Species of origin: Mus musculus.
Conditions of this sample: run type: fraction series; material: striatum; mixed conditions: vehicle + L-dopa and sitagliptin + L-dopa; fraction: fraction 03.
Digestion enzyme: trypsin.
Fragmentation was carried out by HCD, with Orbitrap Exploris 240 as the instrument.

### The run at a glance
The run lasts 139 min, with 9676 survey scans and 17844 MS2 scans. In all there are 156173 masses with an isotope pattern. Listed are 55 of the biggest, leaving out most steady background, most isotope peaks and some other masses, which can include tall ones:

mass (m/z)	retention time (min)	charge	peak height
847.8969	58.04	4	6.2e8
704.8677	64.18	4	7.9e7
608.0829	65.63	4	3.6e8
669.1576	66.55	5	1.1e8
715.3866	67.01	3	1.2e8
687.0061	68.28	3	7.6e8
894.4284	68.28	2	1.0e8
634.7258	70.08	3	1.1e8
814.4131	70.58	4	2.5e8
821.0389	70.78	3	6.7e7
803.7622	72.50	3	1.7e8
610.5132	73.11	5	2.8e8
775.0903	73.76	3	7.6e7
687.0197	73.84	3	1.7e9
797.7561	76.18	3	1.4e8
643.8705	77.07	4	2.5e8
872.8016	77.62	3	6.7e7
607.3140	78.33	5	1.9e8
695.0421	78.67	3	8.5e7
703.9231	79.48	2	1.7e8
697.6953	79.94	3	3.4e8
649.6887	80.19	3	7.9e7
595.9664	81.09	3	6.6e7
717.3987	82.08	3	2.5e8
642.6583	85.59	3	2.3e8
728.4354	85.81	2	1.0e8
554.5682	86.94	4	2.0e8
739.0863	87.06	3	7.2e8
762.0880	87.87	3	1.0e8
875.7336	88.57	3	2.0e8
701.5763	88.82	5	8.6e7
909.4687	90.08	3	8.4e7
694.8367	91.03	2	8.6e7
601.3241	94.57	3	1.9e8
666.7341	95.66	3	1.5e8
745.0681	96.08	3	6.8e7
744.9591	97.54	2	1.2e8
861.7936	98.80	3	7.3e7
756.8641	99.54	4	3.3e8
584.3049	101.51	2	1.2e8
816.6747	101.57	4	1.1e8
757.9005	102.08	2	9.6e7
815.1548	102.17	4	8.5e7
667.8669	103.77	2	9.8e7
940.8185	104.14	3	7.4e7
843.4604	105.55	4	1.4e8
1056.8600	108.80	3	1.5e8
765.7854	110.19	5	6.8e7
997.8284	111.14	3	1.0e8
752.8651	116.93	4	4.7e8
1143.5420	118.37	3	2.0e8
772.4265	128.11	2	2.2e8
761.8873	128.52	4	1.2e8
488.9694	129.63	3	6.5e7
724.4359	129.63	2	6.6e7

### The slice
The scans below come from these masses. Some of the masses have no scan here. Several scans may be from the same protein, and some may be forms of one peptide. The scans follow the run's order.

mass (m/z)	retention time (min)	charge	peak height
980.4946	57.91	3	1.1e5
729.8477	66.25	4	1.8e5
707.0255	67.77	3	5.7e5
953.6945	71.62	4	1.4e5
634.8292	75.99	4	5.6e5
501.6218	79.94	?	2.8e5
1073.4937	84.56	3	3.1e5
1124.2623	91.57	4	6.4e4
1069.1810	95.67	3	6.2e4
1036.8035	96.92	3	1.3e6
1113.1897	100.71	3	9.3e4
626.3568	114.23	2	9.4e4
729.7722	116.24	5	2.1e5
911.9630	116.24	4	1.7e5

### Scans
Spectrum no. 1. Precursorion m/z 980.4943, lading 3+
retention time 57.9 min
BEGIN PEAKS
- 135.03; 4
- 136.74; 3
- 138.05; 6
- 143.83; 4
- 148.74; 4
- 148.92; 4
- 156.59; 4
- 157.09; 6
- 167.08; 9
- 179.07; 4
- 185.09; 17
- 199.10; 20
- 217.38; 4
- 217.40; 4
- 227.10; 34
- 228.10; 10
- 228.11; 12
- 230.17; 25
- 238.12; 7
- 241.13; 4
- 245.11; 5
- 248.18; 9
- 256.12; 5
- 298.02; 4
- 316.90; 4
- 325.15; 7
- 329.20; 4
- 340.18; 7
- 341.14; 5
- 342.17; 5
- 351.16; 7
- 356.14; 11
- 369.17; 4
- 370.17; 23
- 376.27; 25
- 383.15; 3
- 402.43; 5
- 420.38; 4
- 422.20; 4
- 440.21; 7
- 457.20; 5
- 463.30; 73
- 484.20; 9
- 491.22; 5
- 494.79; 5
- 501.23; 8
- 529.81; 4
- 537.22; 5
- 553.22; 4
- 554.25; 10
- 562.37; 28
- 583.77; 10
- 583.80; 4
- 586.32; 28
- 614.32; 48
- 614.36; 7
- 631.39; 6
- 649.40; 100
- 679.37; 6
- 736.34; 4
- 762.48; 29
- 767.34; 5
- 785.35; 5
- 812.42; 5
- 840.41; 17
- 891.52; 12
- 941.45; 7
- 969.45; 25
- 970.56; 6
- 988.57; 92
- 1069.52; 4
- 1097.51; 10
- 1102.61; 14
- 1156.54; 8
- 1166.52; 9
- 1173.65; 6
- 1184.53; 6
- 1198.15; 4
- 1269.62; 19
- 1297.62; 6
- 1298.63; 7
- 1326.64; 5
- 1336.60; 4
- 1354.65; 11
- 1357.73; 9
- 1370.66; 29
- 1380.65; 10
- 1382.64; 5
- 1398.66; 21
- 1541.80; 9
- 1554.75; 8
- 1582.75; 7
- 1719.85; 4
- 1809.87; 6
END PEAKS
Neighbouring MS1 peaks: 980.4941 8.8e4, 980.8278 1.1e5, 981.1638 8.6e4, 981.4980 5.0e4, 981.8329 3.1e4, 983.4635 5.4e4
Assignment: TREGGLPEEQSLTPSPSANPEISVSK[+229.1629] 0.99
Explained peaks: internal-PS-CO at 157.09, internal-PS-H2O at 167.08, internal-PS at 185.09, internal-TP at 199.10, internal-PE at 227.10, intact tag at 230.17, internal-PSA-H2O at 238.12, b2-NH3 at 241.13, internal-PSA at 256.12, internal-LPE at 340.18, internal-NPE at 341.14, internal-PEE at 356.14, internal-PSPS at 369.17, b3-NH3 at 370.17, y1 at 376.27, internal-PSPSA at 440.21, y2 at 463.30, internal-PEEQ at 484.20, y7++ at 494.79, b5 at 501.23, internal-PSPSAN at 554.25, y3 at 562.37, b11-H2O++ at 583.77, a6 at 586.32, b6 at 614.32, y4-H2O at 631.39, y4 at 649.40, y11++ at 679.37, y5 at 762.48, a8 at 812.42, b8 at 840.41, y6 at 891.52, a9 at 941.45, b9 at 969.45, y7-H2O at 970.56, y7 at 988.57, a10 at 1069.52, b10 at 1097.51, y8 at 1102.61, a11 at 1156.54, b11-H2O at 1166.52, y9 at 1173.65, b11 at 1184.53, a12 at 1269.62, b12 at 1297.62, b12 isotope at 1298.63, y11 at 1357.73, a13 at 1370.66, b13-H2O at 1380.65, b13 at 1398.66, y13 at 1541.80, a15 at 1554.75, b15 at 1582.75

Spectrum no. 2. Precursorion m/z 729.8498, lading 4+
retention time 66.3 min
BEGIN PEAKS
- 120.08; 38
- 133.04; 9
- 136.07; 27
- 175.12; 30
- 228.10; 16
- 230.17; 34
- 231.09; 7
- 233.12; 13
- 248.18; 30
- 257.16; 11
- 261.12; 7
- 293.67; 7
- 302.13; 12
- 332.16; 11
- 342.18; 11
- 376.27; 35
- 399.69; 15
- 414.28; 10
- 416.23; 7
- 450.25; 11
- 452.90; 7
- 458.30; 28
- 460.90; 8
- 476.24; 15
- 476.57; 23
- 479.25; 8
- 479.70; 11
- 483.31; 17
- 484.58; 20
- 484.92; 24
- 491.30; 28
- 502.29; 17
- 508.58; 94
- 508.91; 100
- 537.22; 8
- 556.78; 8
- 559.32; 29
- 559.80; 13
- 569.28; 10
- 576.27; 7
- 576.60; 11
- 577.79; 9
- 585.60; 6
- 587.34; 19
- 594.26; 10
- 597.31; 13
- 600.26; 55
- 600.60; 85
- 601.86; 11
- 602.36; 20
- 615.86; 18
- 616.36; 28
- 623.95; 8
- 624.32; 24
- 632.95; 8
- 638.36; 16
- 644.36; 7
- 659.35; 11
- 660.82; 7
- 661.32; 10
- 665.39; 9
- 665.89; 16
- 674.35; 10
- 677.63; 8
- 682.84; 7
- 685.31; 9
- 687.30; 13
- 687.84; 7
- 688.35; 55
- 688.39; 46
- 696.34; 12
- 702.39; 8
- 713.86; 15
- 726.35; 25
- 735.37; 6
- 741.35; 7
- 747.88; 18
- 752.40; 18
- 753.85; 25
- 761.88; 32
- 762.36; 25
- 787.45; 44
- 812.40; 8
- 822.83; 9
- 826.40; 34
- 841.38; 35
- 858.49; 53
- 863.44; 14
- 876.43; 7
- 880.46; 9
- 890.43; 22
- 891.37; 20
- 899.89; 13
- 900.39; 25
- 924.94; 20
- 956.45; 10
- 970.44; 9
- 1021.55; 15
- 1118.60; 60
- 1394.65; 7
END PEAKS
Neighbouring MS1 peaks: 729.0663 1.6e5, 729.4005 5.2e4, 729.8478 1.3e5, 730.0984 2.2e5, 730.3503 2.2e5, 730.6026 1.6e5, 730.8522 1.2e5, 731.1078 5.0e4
Assignment: [+229.1629]-GYFEDRRPSAN[+0.9840]C[+57.0215]DPYAVTEAIVR 0.65; else [+229.1629]-GYFEDR[+0.9840]RPSANC[+57.0215]DPYAVTEAIVR 0.10; else [+229.1629]-GYFEDRR[+0.9840]PSANC[+57.0215]DPYAVTEAIVR 0.10
Positional isomers that this scan does not fully resolve.
Explained peaks (best match): F immonium at 120.08, C(cam) immonium at 133.04, Y immonium at 136.07, y1 at 175.12, intact tag at 230.17, y2-NH3 at 257.16, internal-TEA at 302.13, internal-PYA at 332.16, b2 at 450.25, y4 at 458.30, b11+++ at 508.58, b11+++ isotope at 508.91, y5 at 587.34, b3 at 597.31, b13+++ at 600.26, b13+++ isotope at 600.60, b9-NH3++ at 660.82, b9-NH3++ isotope at 661.32, y6 at 688.39, b10-NH3++ at 696.34, b4 at 726.35, b11-NH3++ at 753.85, b11++ at 762.36, y7 at 787.45, b5 at 841.38, y8 at 858.49, b13-NH3++ at 891.37, b13++ at 899.89, b13++ isotope at 900.39, y9 at 1021.55, y10 at 1118.60

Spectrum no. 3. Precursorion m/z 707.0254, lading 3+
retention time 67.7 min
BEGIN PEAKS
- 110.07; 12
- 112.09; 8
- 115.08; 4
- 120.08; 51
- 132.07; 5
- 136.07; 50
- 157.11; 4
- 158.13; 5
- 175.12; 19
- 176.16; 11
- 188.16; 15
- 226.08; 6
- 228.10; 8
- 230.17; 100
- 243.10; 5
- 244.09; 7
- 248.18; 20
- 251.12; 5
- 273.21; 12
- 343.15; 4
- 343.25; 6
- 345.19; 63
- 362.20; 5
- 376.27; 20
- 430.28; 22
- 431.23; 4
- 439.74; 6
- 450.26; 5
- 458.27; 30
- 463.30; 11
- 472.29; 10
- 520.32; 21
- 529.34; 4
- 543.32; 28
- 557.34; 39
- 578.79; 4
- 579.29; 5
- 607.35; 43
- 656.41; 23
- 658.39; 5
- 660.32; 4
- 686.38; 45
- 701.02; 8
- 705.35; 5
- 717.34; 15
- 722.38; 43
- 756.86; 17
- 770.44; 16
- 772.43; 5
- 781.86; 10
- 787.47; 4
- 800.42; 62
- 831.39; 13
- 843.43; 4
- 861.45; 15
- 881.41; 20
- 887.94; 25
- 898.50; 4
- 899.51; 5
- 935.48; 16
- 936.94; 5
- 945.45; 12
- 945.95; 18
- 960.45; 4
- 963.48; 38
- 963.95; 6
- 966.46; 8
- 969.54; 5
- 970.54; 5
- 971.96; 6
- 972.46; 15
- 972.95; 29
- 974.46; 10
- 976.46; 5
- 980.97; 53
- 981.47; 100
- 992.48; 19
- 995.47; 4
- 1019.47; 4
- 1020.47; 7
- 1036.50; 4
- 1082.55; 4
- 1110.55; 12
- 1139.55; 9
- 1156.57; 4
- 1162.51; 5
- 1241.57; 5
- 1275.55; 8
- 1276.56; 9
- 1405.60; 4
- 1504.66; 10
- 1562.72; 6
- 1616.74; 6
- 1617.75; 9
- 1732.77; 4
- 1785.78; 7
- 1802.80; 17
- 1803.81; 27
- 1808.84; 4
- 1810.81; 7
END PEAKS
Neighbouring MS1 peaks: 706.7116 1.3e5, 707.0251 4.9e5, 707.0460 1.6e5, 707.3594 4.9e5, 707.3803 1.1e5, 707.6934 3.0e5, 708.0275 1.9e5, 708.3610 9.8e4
Assignment: [+229.1629]-DIVENYFMRDSGSK[+229.1629] 0.99
Explained peaks: R-NH3 immonium at 112.09, F immonium at 120.08, Y immonium at 136.07, internal-EN-H2O at 226.08, intact tag at 230.17, internal-EN at 244.09, internal-VEN at 343.15, b1 at 345.19, y1 at 376.27, a2 at 430.28, y6-NH3++ at 431.23, y6++ at 439.74, b2 at 458.27, y2 at 463.30, y3 at 520.32, a3 at 529.34, b3 at 557.34, y8++ at 578.79, y8++ isotope at 579.29, y4 at 607.35, a4 at 658.39, y9++ at 660.32, b4 at 686.38, precursor-H2O+++ at 701.02, y5-NH3 at 705.35, y10++ at 717.34, y5 at 722.38, b10++ at 756.86, a5 at 772.43, y11++ at 781.86, b5 at 800.42, y12++ at 831.39, y6-NH3 at 861.45, y13++ at 887.94, a6 at 935.48, b6 at 963.48, y7-NH3 at 992.48, a7 at 1082.55, b7 at 1110.55, y8-NH3 at 1139.55, y8 at 1156.57, b8 at 1241.57, y11 at 1562.72
Probable co-eluting peptide: [+229.1629]-IEAINQAIANEYEVRR [z=3] - y1 at 175.12, b2 at 472.29, b3 at 543.32, b4 at 656.41, b5 at 770.44, b6 at 898.50, b7 at 969.54, y8 at 1036.50

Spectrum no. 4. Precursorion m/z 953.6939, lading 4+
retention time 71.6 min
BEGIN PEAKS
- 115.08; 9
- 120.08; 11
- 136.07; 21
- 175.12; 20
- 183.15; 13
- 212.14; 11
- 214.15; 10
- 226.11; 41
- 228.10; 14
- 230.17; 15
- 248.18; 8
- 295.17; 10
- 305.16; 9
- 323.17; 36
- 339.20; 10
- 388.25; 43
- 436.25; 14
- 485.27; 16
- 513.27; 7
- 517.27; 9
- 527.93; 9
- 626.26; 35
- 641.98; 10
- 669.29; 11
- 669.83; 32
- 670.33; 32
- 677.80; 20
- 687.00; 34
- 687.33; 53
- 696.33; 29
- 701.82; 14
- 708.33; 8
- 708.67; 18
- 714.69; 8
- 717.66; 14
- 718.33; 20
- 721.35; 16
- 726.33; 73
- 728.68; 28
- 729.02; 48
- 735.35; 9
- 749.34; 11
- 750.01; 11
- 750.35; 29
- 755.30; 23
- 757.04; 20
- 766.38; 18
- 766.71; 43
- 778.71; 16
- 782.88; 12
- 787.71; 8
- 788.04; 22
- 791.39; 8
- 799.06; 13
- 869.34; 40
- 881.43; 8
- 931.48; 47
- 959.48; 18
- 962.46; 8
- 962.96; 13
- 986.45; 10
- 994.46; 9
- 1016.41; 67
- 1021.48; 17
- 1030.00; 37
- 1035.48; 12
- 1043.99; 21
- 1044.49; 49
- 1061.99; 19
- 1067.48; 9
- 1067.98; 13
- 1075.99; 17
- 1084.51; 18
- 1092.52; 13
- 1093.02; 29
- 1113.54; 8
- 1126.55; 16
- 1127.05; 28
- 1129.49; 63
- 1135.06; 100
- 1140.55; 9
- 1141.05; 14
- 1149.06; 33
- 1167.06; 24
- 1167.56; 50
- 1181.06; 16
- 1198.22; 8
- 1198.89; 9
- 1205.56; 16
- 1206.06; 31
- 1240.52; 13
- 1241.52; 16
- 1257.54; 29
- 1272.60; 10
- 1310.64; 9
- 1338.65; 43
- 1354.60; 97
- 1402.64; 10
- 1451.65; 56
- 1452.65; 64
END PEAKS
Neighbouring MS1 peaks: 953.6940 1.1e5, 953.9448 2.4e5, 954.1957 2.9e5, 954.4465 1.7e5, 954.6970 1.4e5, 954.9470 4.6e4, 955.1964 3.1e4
Assignment: [+229.1629]-WM[+15.9949]RENVPEDSRPSTGYPLPPQIFNEC[+57.0215]QYR 0.90
Explained peaks: F immonium at 120.08, Y immonium at 136.07, y1 at 175.12, intact tag at 230.17, internal-PPQ at 323.17, internal-PQI at 339.20, a1 at 388.25, internal-LPPQ at 436.25, y4 at 626.26, y10-NH3++ at 669.29, y10++ at 677.80, b9++ at 701.82, b16+++ at 717.66, y11++ at 726.33, b17+++ at 750.01, b17+++ isotope at 750.35, y5 at 755.30, y12++ at 782.88, b18+++ at 787.71, b18+++ isotope at 788.04, y6 at 869.34, b5 at 962.46, b15++ at 994.46, y7 at 1016.41, b6-NH3 at 1044.49, b16-NH3++ at 1067.48, b16-NH3++ isotope at 1067.98, b16++ at 1075.99, y8 at 1129.49, b18++ at 1181.06, y20++ at 1205.56, y20++ isotope at 1206.06, y9-NH3 at 1240.52, y9-NH3 isotope at 1241.52, y9 at 1257.54, b9-CH4SO at 1338.65, y10 at 1354.60, b9 at 1402.64, y11 at 1451.65, y11 isotope at 1452.65

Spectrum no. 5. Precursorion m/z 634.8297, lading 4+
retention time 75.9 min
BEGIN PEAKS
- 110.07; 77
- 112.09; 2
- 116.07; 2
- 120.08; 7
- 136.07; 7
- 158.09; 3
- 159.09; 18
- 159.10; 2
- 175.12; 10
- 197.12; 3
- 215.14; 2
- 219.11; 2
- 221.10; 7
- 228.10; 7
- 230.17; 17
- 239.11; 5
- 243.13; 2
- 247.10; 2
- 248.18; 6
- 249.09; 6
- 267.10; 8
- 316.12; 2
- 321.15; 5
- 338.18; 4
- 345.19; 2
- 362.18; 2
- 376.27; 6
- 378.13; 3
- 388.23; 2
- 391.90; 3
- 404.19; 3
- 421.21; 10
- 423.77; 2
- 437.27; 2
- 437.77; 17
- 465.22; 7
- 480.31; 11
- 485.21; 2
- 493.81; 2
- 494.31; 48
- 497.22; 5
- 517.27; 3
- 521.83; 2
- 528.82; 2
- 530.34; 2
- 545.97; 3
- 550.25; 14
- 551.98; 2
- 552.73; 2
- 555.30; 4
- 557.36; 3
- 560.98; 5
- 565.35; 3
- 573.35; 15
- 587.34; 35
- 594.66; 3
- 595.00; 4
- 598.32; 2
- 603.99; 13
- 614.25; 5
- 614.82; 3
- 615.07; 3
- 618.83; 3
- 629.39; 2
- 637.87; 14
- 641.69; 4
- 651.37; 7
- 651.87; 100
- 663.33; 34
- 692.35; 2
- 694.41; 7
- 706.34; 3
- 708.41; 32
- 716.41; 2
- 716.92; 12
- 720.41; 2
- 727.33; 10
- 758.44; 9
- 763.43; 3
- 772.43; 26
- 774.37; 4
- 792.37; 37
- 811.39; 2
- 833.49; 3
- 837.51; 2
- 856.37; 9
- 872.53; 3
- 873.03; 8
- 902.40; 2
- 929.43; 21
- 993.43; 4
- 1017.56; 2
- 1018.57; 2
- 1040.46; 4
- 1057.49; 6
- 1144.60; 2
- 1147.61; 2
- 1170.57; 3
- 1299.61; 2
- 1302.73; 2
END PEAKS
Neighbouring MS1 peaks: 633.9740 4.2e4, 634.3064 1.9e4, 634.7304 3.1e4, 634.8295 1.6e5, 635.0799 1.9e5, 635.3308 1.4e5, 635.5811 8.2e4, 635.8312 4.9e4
Assignment: [+229.1629]-SAEK[+229.1629]LWELQHEIEM[+15.9949]YR 0.99
Explained peaks: H immonium at 110.07, R-NH3 immonium at 112.09, Y immonium at 136.07, y1-NH3 at 158.09, W immonium at 159.09, y1 at 175.12, internal-EL-CO at 215.14, intact tag at 230.17, internal-HE-CO at 239.11, internal-EL at 243.13, internal-HE-H2O at 249.09, internal-HE at 267.10, internal-WE at 316.12, y2-NH3 at 321.15, y2 at 338.18, b2 at 388.23, y3-CH4SO at 421.21, b4++ at 437.77, y7-CH4SO++ at 465.22, y3 at 485.21, b5++ at 494.31, y7++ at 497.22, b3 at 517.27, y4-CH4SO at 550.25, y8-NH3++ at 552.73, b10+++ at 560.98, b6++ at 587.34, b11+++ at 603.99, y4 at 614.25, precursor-CH4SO++++ at 618.83, b12+++ at 641.69, b7++ at 651.87, y5-CH4SO at 663.33, b8++ at 708.41, y5 at 727.33, b9-H2O++ at 763.43, b9++ at 772.43, y6-CH4SO at 792.37, y6 at 856.37, y7-CH4SO at 929.43, y7 at 993.43, y8-CH4SO at 1057.49, y9-CH4SO at 1170.57, y10-CH4SO at 1299.61, b7 at 1302.73

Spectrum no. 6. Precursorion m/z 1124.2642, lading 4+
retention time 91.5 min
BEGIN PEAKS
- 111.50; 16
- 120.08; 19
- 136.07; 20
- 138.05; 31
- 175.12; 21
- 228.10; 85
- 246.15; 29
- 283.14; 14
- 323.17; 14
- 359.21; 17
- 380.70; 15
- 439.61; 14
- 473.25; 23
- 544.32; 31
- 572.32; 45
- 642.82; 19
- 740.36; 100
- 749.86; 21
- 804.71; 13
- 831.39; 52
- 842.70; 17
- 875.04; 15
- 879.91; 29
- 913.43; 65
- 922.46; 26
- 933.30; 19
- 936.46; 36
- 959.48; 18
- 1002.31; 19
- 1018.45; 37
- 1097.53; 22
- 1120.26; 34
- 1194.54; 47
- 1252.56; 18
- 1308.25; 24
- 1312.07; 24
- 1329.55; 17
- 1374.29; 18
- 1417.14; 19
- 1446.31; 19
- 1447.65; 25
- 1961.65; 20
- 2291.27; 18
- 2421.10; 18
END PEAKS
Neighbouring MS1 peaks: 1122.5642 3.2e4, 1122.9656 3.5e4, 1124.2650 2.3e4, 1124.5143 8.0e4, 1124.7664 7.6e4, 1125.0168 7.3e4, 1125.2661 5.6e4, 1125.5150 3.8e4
Assignment: [+229.1629]-ENVPEDSRPSTGYPLPPQIFNEC[+57.0215]QYRGDYDAFFEAR 0.90
Explained peaks: F immonium at 120.08, Y immonium at 136.07, y1 at 175.12, y2 at 246.15, internal-PPQ at 323.17, b1 at 359.21, b2 at 473.25, a3 at 544.32, b3 at 572.32, y6 at 740.36, b12++ at 749.86, b13++ at 831.39, y20+++ at 842.70, y21+++ at 875.04, b14++ at 879.91, b6 at 913.43, b15++ at 936.46, y8 at 1018.45, b18++ at 1097.53, y30+++ at 1194.54, y33+++ at 1308.25, y21++ at 1312.07, y11-NH3 at 1329.55, y23++ at 1417.14

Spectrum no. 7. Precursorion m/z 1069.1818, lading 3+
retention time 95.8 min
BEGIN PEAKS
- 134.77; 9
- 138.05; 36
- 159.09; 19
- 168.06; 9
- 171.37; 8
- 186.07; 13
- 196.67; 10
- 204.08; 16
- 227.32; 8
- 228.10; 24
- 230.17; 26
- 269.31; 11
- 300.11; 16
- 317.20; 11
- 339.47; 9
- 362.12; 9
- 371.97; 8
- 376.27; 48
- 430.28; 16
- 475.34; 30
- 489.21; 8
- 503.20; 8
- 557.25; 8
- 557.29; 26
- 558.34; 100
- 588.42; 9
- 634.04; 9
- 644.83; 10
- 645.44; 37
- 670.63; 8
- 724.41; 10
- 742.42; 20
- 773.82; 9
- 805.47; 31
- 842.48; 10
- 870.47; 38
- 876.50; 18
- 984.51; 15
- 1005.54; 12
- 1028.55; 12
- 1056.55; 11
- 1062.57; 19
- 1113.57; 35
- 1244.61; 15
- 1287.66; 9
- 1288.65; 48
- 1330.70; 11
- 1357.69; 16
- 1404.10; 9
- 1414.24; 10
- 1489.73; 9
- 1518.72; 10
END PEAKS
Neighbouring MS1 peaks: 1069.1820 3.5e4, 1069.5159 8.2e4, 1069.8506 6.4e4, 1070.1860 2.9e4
Assignment: [+229.1629]-SLQPSQWGMLC[+57.0215]PSDTPEGEAC[+57.0215]GLVK[+229.1629] 0.99
Explained peaks: W immonium at 159.09, intact tag at 230.17, internal-PSD at 300.11, b1 at 317.20, y1 at 376.27, b2 at 430.28, y2 at 475.34, internal-QWGM at 503.20, b3 at 558.34, y3 at 588.42, y10++ at 644.83, y4 at 645.44, b5-H2O at 724.41, b5 at 742.42, y5 at 805.47, a6 at 842.48, b6 at 870.47, y6 at 876.50, y7 at 1005.54, a7 at 1028.55, b7 at 1056.55, y8 at 1062.57, b8 at 1113.57, b9 at 1244.61, y10 at 1288.65, b10 at 1357.69

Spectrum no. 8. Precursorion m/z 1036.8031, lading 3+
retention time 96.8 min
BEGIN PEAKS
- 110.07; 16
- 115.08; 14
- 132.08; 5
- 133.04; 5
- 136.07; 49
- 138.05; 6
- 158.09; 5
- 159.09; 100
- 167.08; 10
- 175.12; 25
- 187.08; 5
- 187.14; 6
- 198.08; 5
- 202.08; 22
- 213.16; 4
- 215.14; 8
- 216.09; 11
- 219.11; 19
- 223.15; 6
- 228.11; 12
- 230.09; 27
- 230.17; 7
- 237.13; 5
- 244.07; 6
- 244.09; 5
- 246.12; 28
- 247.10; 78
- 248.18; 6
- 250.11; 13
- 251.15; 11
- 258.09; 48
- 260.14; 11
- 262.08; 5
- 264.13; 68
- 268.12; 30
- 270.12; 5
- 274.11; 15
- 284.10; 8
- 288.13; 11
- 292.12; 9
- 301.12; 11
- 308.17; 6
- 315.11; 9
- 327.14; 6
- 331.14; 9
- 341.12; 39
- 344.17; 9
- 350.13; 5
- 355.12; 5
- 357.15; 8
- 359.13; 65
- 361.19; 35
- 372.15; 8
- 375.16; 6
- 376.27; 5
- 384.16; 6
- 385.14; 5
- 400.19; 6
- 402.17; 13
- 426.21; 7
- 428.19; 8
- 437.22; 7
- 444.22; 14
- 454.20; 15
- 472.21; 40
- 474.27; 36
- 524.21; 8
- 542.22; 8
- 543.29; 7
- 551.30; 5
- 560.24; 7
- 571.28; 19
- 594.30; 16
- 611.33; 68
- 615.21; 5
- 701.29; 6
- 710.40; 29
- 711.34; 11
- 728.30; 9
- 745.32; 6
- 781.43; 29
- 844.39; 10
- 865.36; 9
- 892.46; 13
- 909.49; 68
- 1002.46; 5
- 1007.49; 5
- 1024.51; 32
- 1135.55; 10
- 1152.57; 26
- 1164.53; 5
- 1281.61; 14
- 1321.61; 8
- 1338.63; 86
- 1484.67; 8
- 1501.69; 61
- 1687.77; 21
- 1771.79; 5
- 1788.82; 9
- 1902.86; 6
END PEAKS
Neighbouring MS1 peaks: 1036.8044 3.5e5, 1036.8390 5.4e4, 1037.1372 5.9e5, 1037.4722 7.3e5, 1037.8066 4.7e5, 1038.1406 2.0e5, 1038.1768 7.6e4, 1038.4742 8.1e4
Assignment: QYPC[+57.0215]TLVGTWNTWYGEQDQAVHLWR 0.99
Explained peaks: H immonium at 110.07, C(cam) immonium at 133.04, Y immonium at 136.07, y1-NH3 at 158.09, W immonium at 159.09, y1 at 175.12, internal-TL-CO at 187.14, internal-NT-H2O at 198.08, internal-LV at 213.16, internal-TL at 215.14, internal-NT at 216.09, internal-HL-CO at 223.15, internal-PC[+57.0215]-CO at 230.09, internal-VH at 237.13, internal-C[+57.0215]T-H2O at 244.07, internal-QD at 244.09, internal-HL at 251.15, internal-PC[+57.0215] at 258.09, internal-TW-CO at 260.14, internal-C[+57.0215]T at 262.08, a2 at 264.13, internal-TW-H2O at 270.12, b2-H2O at 274.11, internal-TW at 288.13, b2 at 292.12, internal-WN at 301.12, internal-AVH at 308.17, internal-PC[+57.0215]T-H2O at 341.12, y2-NH3 at 344.17, internal-YGE at 350.13, internal-C[+57.0215]TL-H2O at 357.15, internal-PC[+57.0215]T at 359.13, y2 at 361.19, b3-NH3 at 372.15, internal-C[+57.0215]TL at 375.16, internal-TWN-H2O at 384.16, internal-TWN at 402.17, internal-HLW at 437.22, internal-VGTW at 444.22, internal-PC[+57.0215]TL at 472.21, y3 at 474.27, internal-PC[+57.0215]TLV at 571.28, y4-NH3 at 594.30, y4 at 611.33, y5 at 710.40, b6-H2O at 745.32, y6 at 781.43, y13++ at 844.39, y7-NH3 at 892.46, y7 at 909.49, b9-H2O at 1002.46, y8-NH3 at 1007.49, y8 at 1024.51, y9-NH3 at 1135.55, y9 at 1152.57, y19-H2O++ at 1164.53, y10 at 1281.61, y11-NH3 at 1321.61, y11 at 1338.63, y12-NH3 at 1484.67, y12 at 1501.69, y13 at 1687.77, y14-NH3 at 1771.79, y14 at 1788.82, y15 at 1902.86

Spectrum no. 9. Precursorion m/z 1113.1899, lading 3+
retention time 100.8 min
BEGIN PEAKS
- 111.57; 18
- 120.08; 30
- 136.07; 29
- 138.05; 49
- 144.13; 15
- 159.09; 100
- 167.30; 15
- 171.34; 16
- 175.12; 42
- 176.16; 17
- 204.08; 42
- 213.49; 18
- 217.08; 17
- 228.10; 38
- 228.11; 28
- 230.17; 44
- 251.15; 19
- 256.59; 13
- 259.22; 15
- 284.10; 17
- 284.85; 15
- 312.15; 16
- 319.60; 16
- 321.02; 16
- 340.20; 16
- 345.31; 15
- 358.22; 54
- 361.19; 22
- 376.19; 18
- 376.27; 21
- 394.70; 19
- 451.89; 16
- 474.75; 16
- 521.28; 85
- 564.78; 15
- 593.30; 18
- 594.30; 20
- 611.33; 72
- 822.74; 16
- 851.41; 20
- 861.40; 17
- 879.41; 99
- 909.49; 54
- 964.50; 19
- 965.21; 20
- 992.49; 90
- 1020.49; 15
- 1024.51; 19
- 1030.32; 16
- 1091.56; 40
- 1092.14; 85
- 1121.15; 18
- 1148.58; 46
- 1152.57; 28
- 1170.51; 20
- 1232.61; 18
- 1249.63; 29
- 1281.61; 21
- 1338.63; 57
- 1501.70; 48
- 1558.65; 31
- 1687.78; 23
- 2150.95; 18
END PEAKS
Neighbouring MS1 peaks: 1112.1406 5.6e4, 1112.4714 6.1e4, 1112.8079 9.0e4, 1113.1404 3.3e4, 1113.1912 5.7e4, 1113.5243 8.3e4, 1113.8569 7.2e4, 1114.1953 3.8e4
Against scan 8, this peptide measures about 229.16 Da heavier. Shared peaks include that scan's y4, y7, y8, y9, y10, y11, y12 and y13. Moved by the same mass: scan 8's b2 to 521.28.
Assignment: [+229.1629]-QYPC[+57.0215]TLVGTWNTWYGEQDQAVHLWR 0.99
Explained peaks: Y immonium at 136.07, W immonium at 159.09, y1 at 175.12, intact tag at 230.17, internal-HL at 251.15, b1 at 358.22, y2 at 361.19, b2 at 521.28, y4-NH3 at 594.30, y4 at 611.33, a5 at 851.41, b5-H2O at 861.40, b5 at 879.41, y7 at 909.49, a6 at 964.50, b6 at 992.49, y8 at 1024.51, b7 at 1091.56, b8 at 1148.58, y9 at 1152.57, b9-NH3 at 1232.61, b9 at 1249.63, y10 at 1281.61, y11 at 1338.63, y12 at 1501.70, y13 at 1687.78

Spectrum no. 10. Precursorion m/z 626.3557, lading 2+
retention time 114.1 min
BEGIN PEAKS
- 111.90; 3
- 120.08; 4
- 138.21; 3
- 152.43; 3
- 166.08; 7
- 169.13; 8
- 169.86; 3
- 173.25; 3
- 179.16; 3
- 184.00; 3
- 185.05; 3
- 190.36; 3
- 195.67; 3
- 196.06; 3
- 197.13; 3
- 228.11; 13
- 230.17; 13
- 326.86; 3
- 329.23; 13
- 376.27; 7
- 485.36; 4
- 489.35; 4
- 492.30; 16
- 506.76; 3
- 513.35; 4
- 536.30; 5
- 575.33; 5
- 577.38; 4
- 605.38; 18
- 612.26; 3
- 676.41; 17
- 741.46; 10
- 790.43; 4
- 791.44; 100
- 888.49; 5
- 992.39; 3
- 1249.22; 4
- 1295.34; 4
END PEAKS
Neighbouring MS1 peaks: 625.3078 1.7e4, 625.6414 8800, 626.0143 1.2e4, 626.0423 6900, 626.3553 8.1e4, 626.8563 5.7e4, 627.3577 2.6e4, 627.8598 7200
Assignment: [+229.1629]-VYLADPVVF 0.99
Explained peaks: F immonium at 120.08, y1 at 166.08, internal-PV-CO at 169.13, internal-PV at 197.13, intact tag at 230.17, b1 at 329.23, b2 at 492.30, a3 at 577.38, b3 at 605.38, b4 at 676.41, b5 at 791.44, b6 at 888.49

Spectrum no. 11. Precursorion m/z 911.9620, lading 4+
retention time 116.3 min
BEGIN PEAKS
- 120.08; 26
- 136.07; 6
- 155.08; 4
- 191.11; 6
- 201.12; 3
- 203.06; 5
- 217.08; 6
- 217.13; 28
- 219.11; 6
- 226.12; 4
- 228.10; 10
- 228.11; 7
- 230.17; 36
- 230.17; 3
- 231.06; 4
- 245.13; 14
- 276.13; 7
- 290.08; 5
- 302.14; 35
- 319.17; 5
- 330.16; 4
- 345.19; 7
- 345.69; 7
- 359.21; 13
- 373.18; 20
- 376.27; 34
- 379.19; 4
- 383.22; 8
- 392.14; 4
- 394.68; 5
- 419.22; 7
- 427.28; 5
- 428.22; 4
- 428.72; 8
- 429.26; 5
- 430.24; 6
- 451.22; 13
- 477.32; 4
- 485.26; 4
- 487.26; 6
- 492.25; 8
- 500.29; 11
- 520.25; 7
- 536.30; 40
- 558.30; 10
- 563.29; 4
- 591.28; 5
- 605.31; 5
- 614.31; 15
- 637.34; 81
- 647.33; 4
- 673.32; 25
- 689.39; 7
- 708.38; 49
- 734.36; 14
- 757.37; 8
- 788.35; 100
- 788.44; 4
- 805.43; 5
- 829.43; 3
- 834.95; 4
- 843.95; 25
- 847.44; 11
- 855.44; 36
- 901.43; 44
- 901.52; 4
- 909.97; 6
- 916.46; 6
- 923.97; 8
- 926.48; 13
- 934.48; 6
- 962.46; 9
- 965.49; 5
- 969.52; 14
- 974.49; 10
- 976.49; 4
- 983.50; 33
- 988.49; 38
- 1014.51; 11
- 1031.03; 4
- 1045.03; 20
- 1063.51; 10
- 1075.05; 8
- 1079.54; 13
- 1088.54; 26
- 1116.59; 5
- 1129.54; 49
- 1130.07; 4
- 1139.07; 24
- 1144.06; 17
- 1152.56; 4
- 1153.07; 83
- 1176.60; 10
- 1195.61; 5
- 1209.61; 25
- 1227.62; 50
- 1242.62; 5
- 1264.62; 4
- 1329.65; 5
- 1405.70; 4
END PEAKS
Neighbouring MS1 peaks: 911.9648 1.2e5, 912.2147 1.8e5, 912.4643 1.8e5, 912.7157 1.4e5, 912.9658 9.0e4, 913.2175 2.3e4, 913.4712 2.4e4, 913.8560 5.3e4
Assignment: [+229.1629]-EAGADDILDISK[+229.1629]C[+57.0215]ELSEIPFGAFATC[+57.0215]K[+229.1629] 0.99
Explained peaks: F immonium at 120.08, internal-AF-CO at 191.11, internal-IS at 201.12, internal-DD-CO at 203.06, internal-SE at 217.08, internal-PF-CO at 217.13, internal-AF at 219.11, intact tag at 230.17, internal-DD at 231.06, internal-PF at 245.13, internal-FGA at 276.13, internal-C[+57.0215]E at 290.08, internal-PFG at 302.14, y3++ at 319.17, internal-ELS at 330.16, y4-H2O++ at 345.69, b1 at 359.21, internal-PFGA at 373.18, y1 at 376.27, y5-H2O++ at 419.22, b2 at 430.24, b3 at 487.26, y7++ at 492.25, internal-PFGAF at 520.25, y2 at 536.30, b4 at 558.30, internal-PFGAFA at 591.28, y9-H2O++ at 605.31, y9++ at 614.31, y3 at 637.34, internal-K[+229.1629]C[+57.0215]E at 647.33, b5 at 673.32, y4 at 708.38, internal-SK[+229.1629]C[+57.0215]E at 734.36, b6 at 788.35, b12-H2O++ at 834.95, b12++ at 843.95, y5 at 855.44, b7 at 901.43, b13++ at 923.97, y6 at 926.48, y7-H2O at 965.49, y7 at 983.50, b14++ at 988.49, b8 at 1014.51, b15++ at 1045.03, b16-H2O++ at 1079.54, b16++ at 1088.54, b9 at 1129.54, b17-H2O++ at 1144.06, b17++ at 1153.07, b18++ at 1209.61, y9 at 1227.62, b10 at 1242.62, b11 at 1329.65

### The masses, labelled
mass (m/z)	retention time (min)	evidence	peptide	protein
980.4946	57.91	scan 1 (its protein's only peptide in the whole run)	TREGGLPEEQSLTPSPSANPEISVSK[+229.1629]	Limch1 (rests on one peptide)
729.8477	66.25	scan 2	[+229.1629]-GYFEDRRPSAN[+0.9840]C[+57.0215]DPYAVTEAIVR (site uncertain)	Glul
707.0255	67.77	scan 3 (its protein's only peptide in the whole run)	[+229.1629]-DIVENYFMRDSGSK[+229.1629]	Trim28 (rests on one peptide)
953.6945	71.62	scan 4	[+229.1629]-WM[+15.9949]RENVPEDSRPSTGYPLPPQIFNEC[+57.0215]QYR	Sh3bgrl
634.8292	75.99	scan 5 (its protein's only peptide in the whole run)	[+229.1629]-SAEK[+229.1629]LWELQHEIEM[+15.9949]YR	Faah (rests on one peptide)
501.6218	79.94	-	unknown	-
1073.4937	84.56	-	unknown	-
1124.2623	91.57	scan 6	[+229.1629]-ENVPEDSRPSTGYPLPPQIFNEC[+57.0215]QYRGDYDAFFEAR	Sh3bgrl
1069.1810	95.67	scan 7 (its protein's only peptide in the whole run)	[+229.1629]-SLQPSQWGMLC[+57.0215]PSDTPEGEAC[+57.0215]GLVK[+229.1629]	Polr3b (rests on one peptide)
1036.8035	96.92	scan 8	QYPC[+57.0215]TLVGTWNTWYGEQDQAVHLWR	Nipsnap2
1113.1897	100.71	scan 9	[+229.1629]-QYPC[+57.0215]TLVGTWNTWYGEQDQAVHLWR	Nipsnap2
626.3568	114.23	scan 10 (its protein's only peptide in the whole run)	[+229.1629]-VYLADPVVF	Adgrl3 (rests on one peptide)
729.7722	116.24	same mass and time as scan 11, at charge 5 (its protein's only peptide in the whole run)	[+229.1629]-EAGADDILDISK[+229.1629]C[+57.0215]ELSEIPFGAFATC[+57.0215]K[+229.1629]	Lrsam1 (rests on one peptide)
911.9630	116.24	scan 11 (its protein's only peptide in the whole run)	[+229.1629]-EAGADDILDISK[+229.1629]C[+57.0215]ELSEIPFGAFATC[+57.0215]K[+229.1629]	Lrsam1 (rests on one peptide)

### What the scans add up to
- Scans 4 and 6: 2 peptides of Adapter Sh3bgrl (Sh3bgrl, Q9JJU8). These scans cover residues 48-86 of its 114 residues.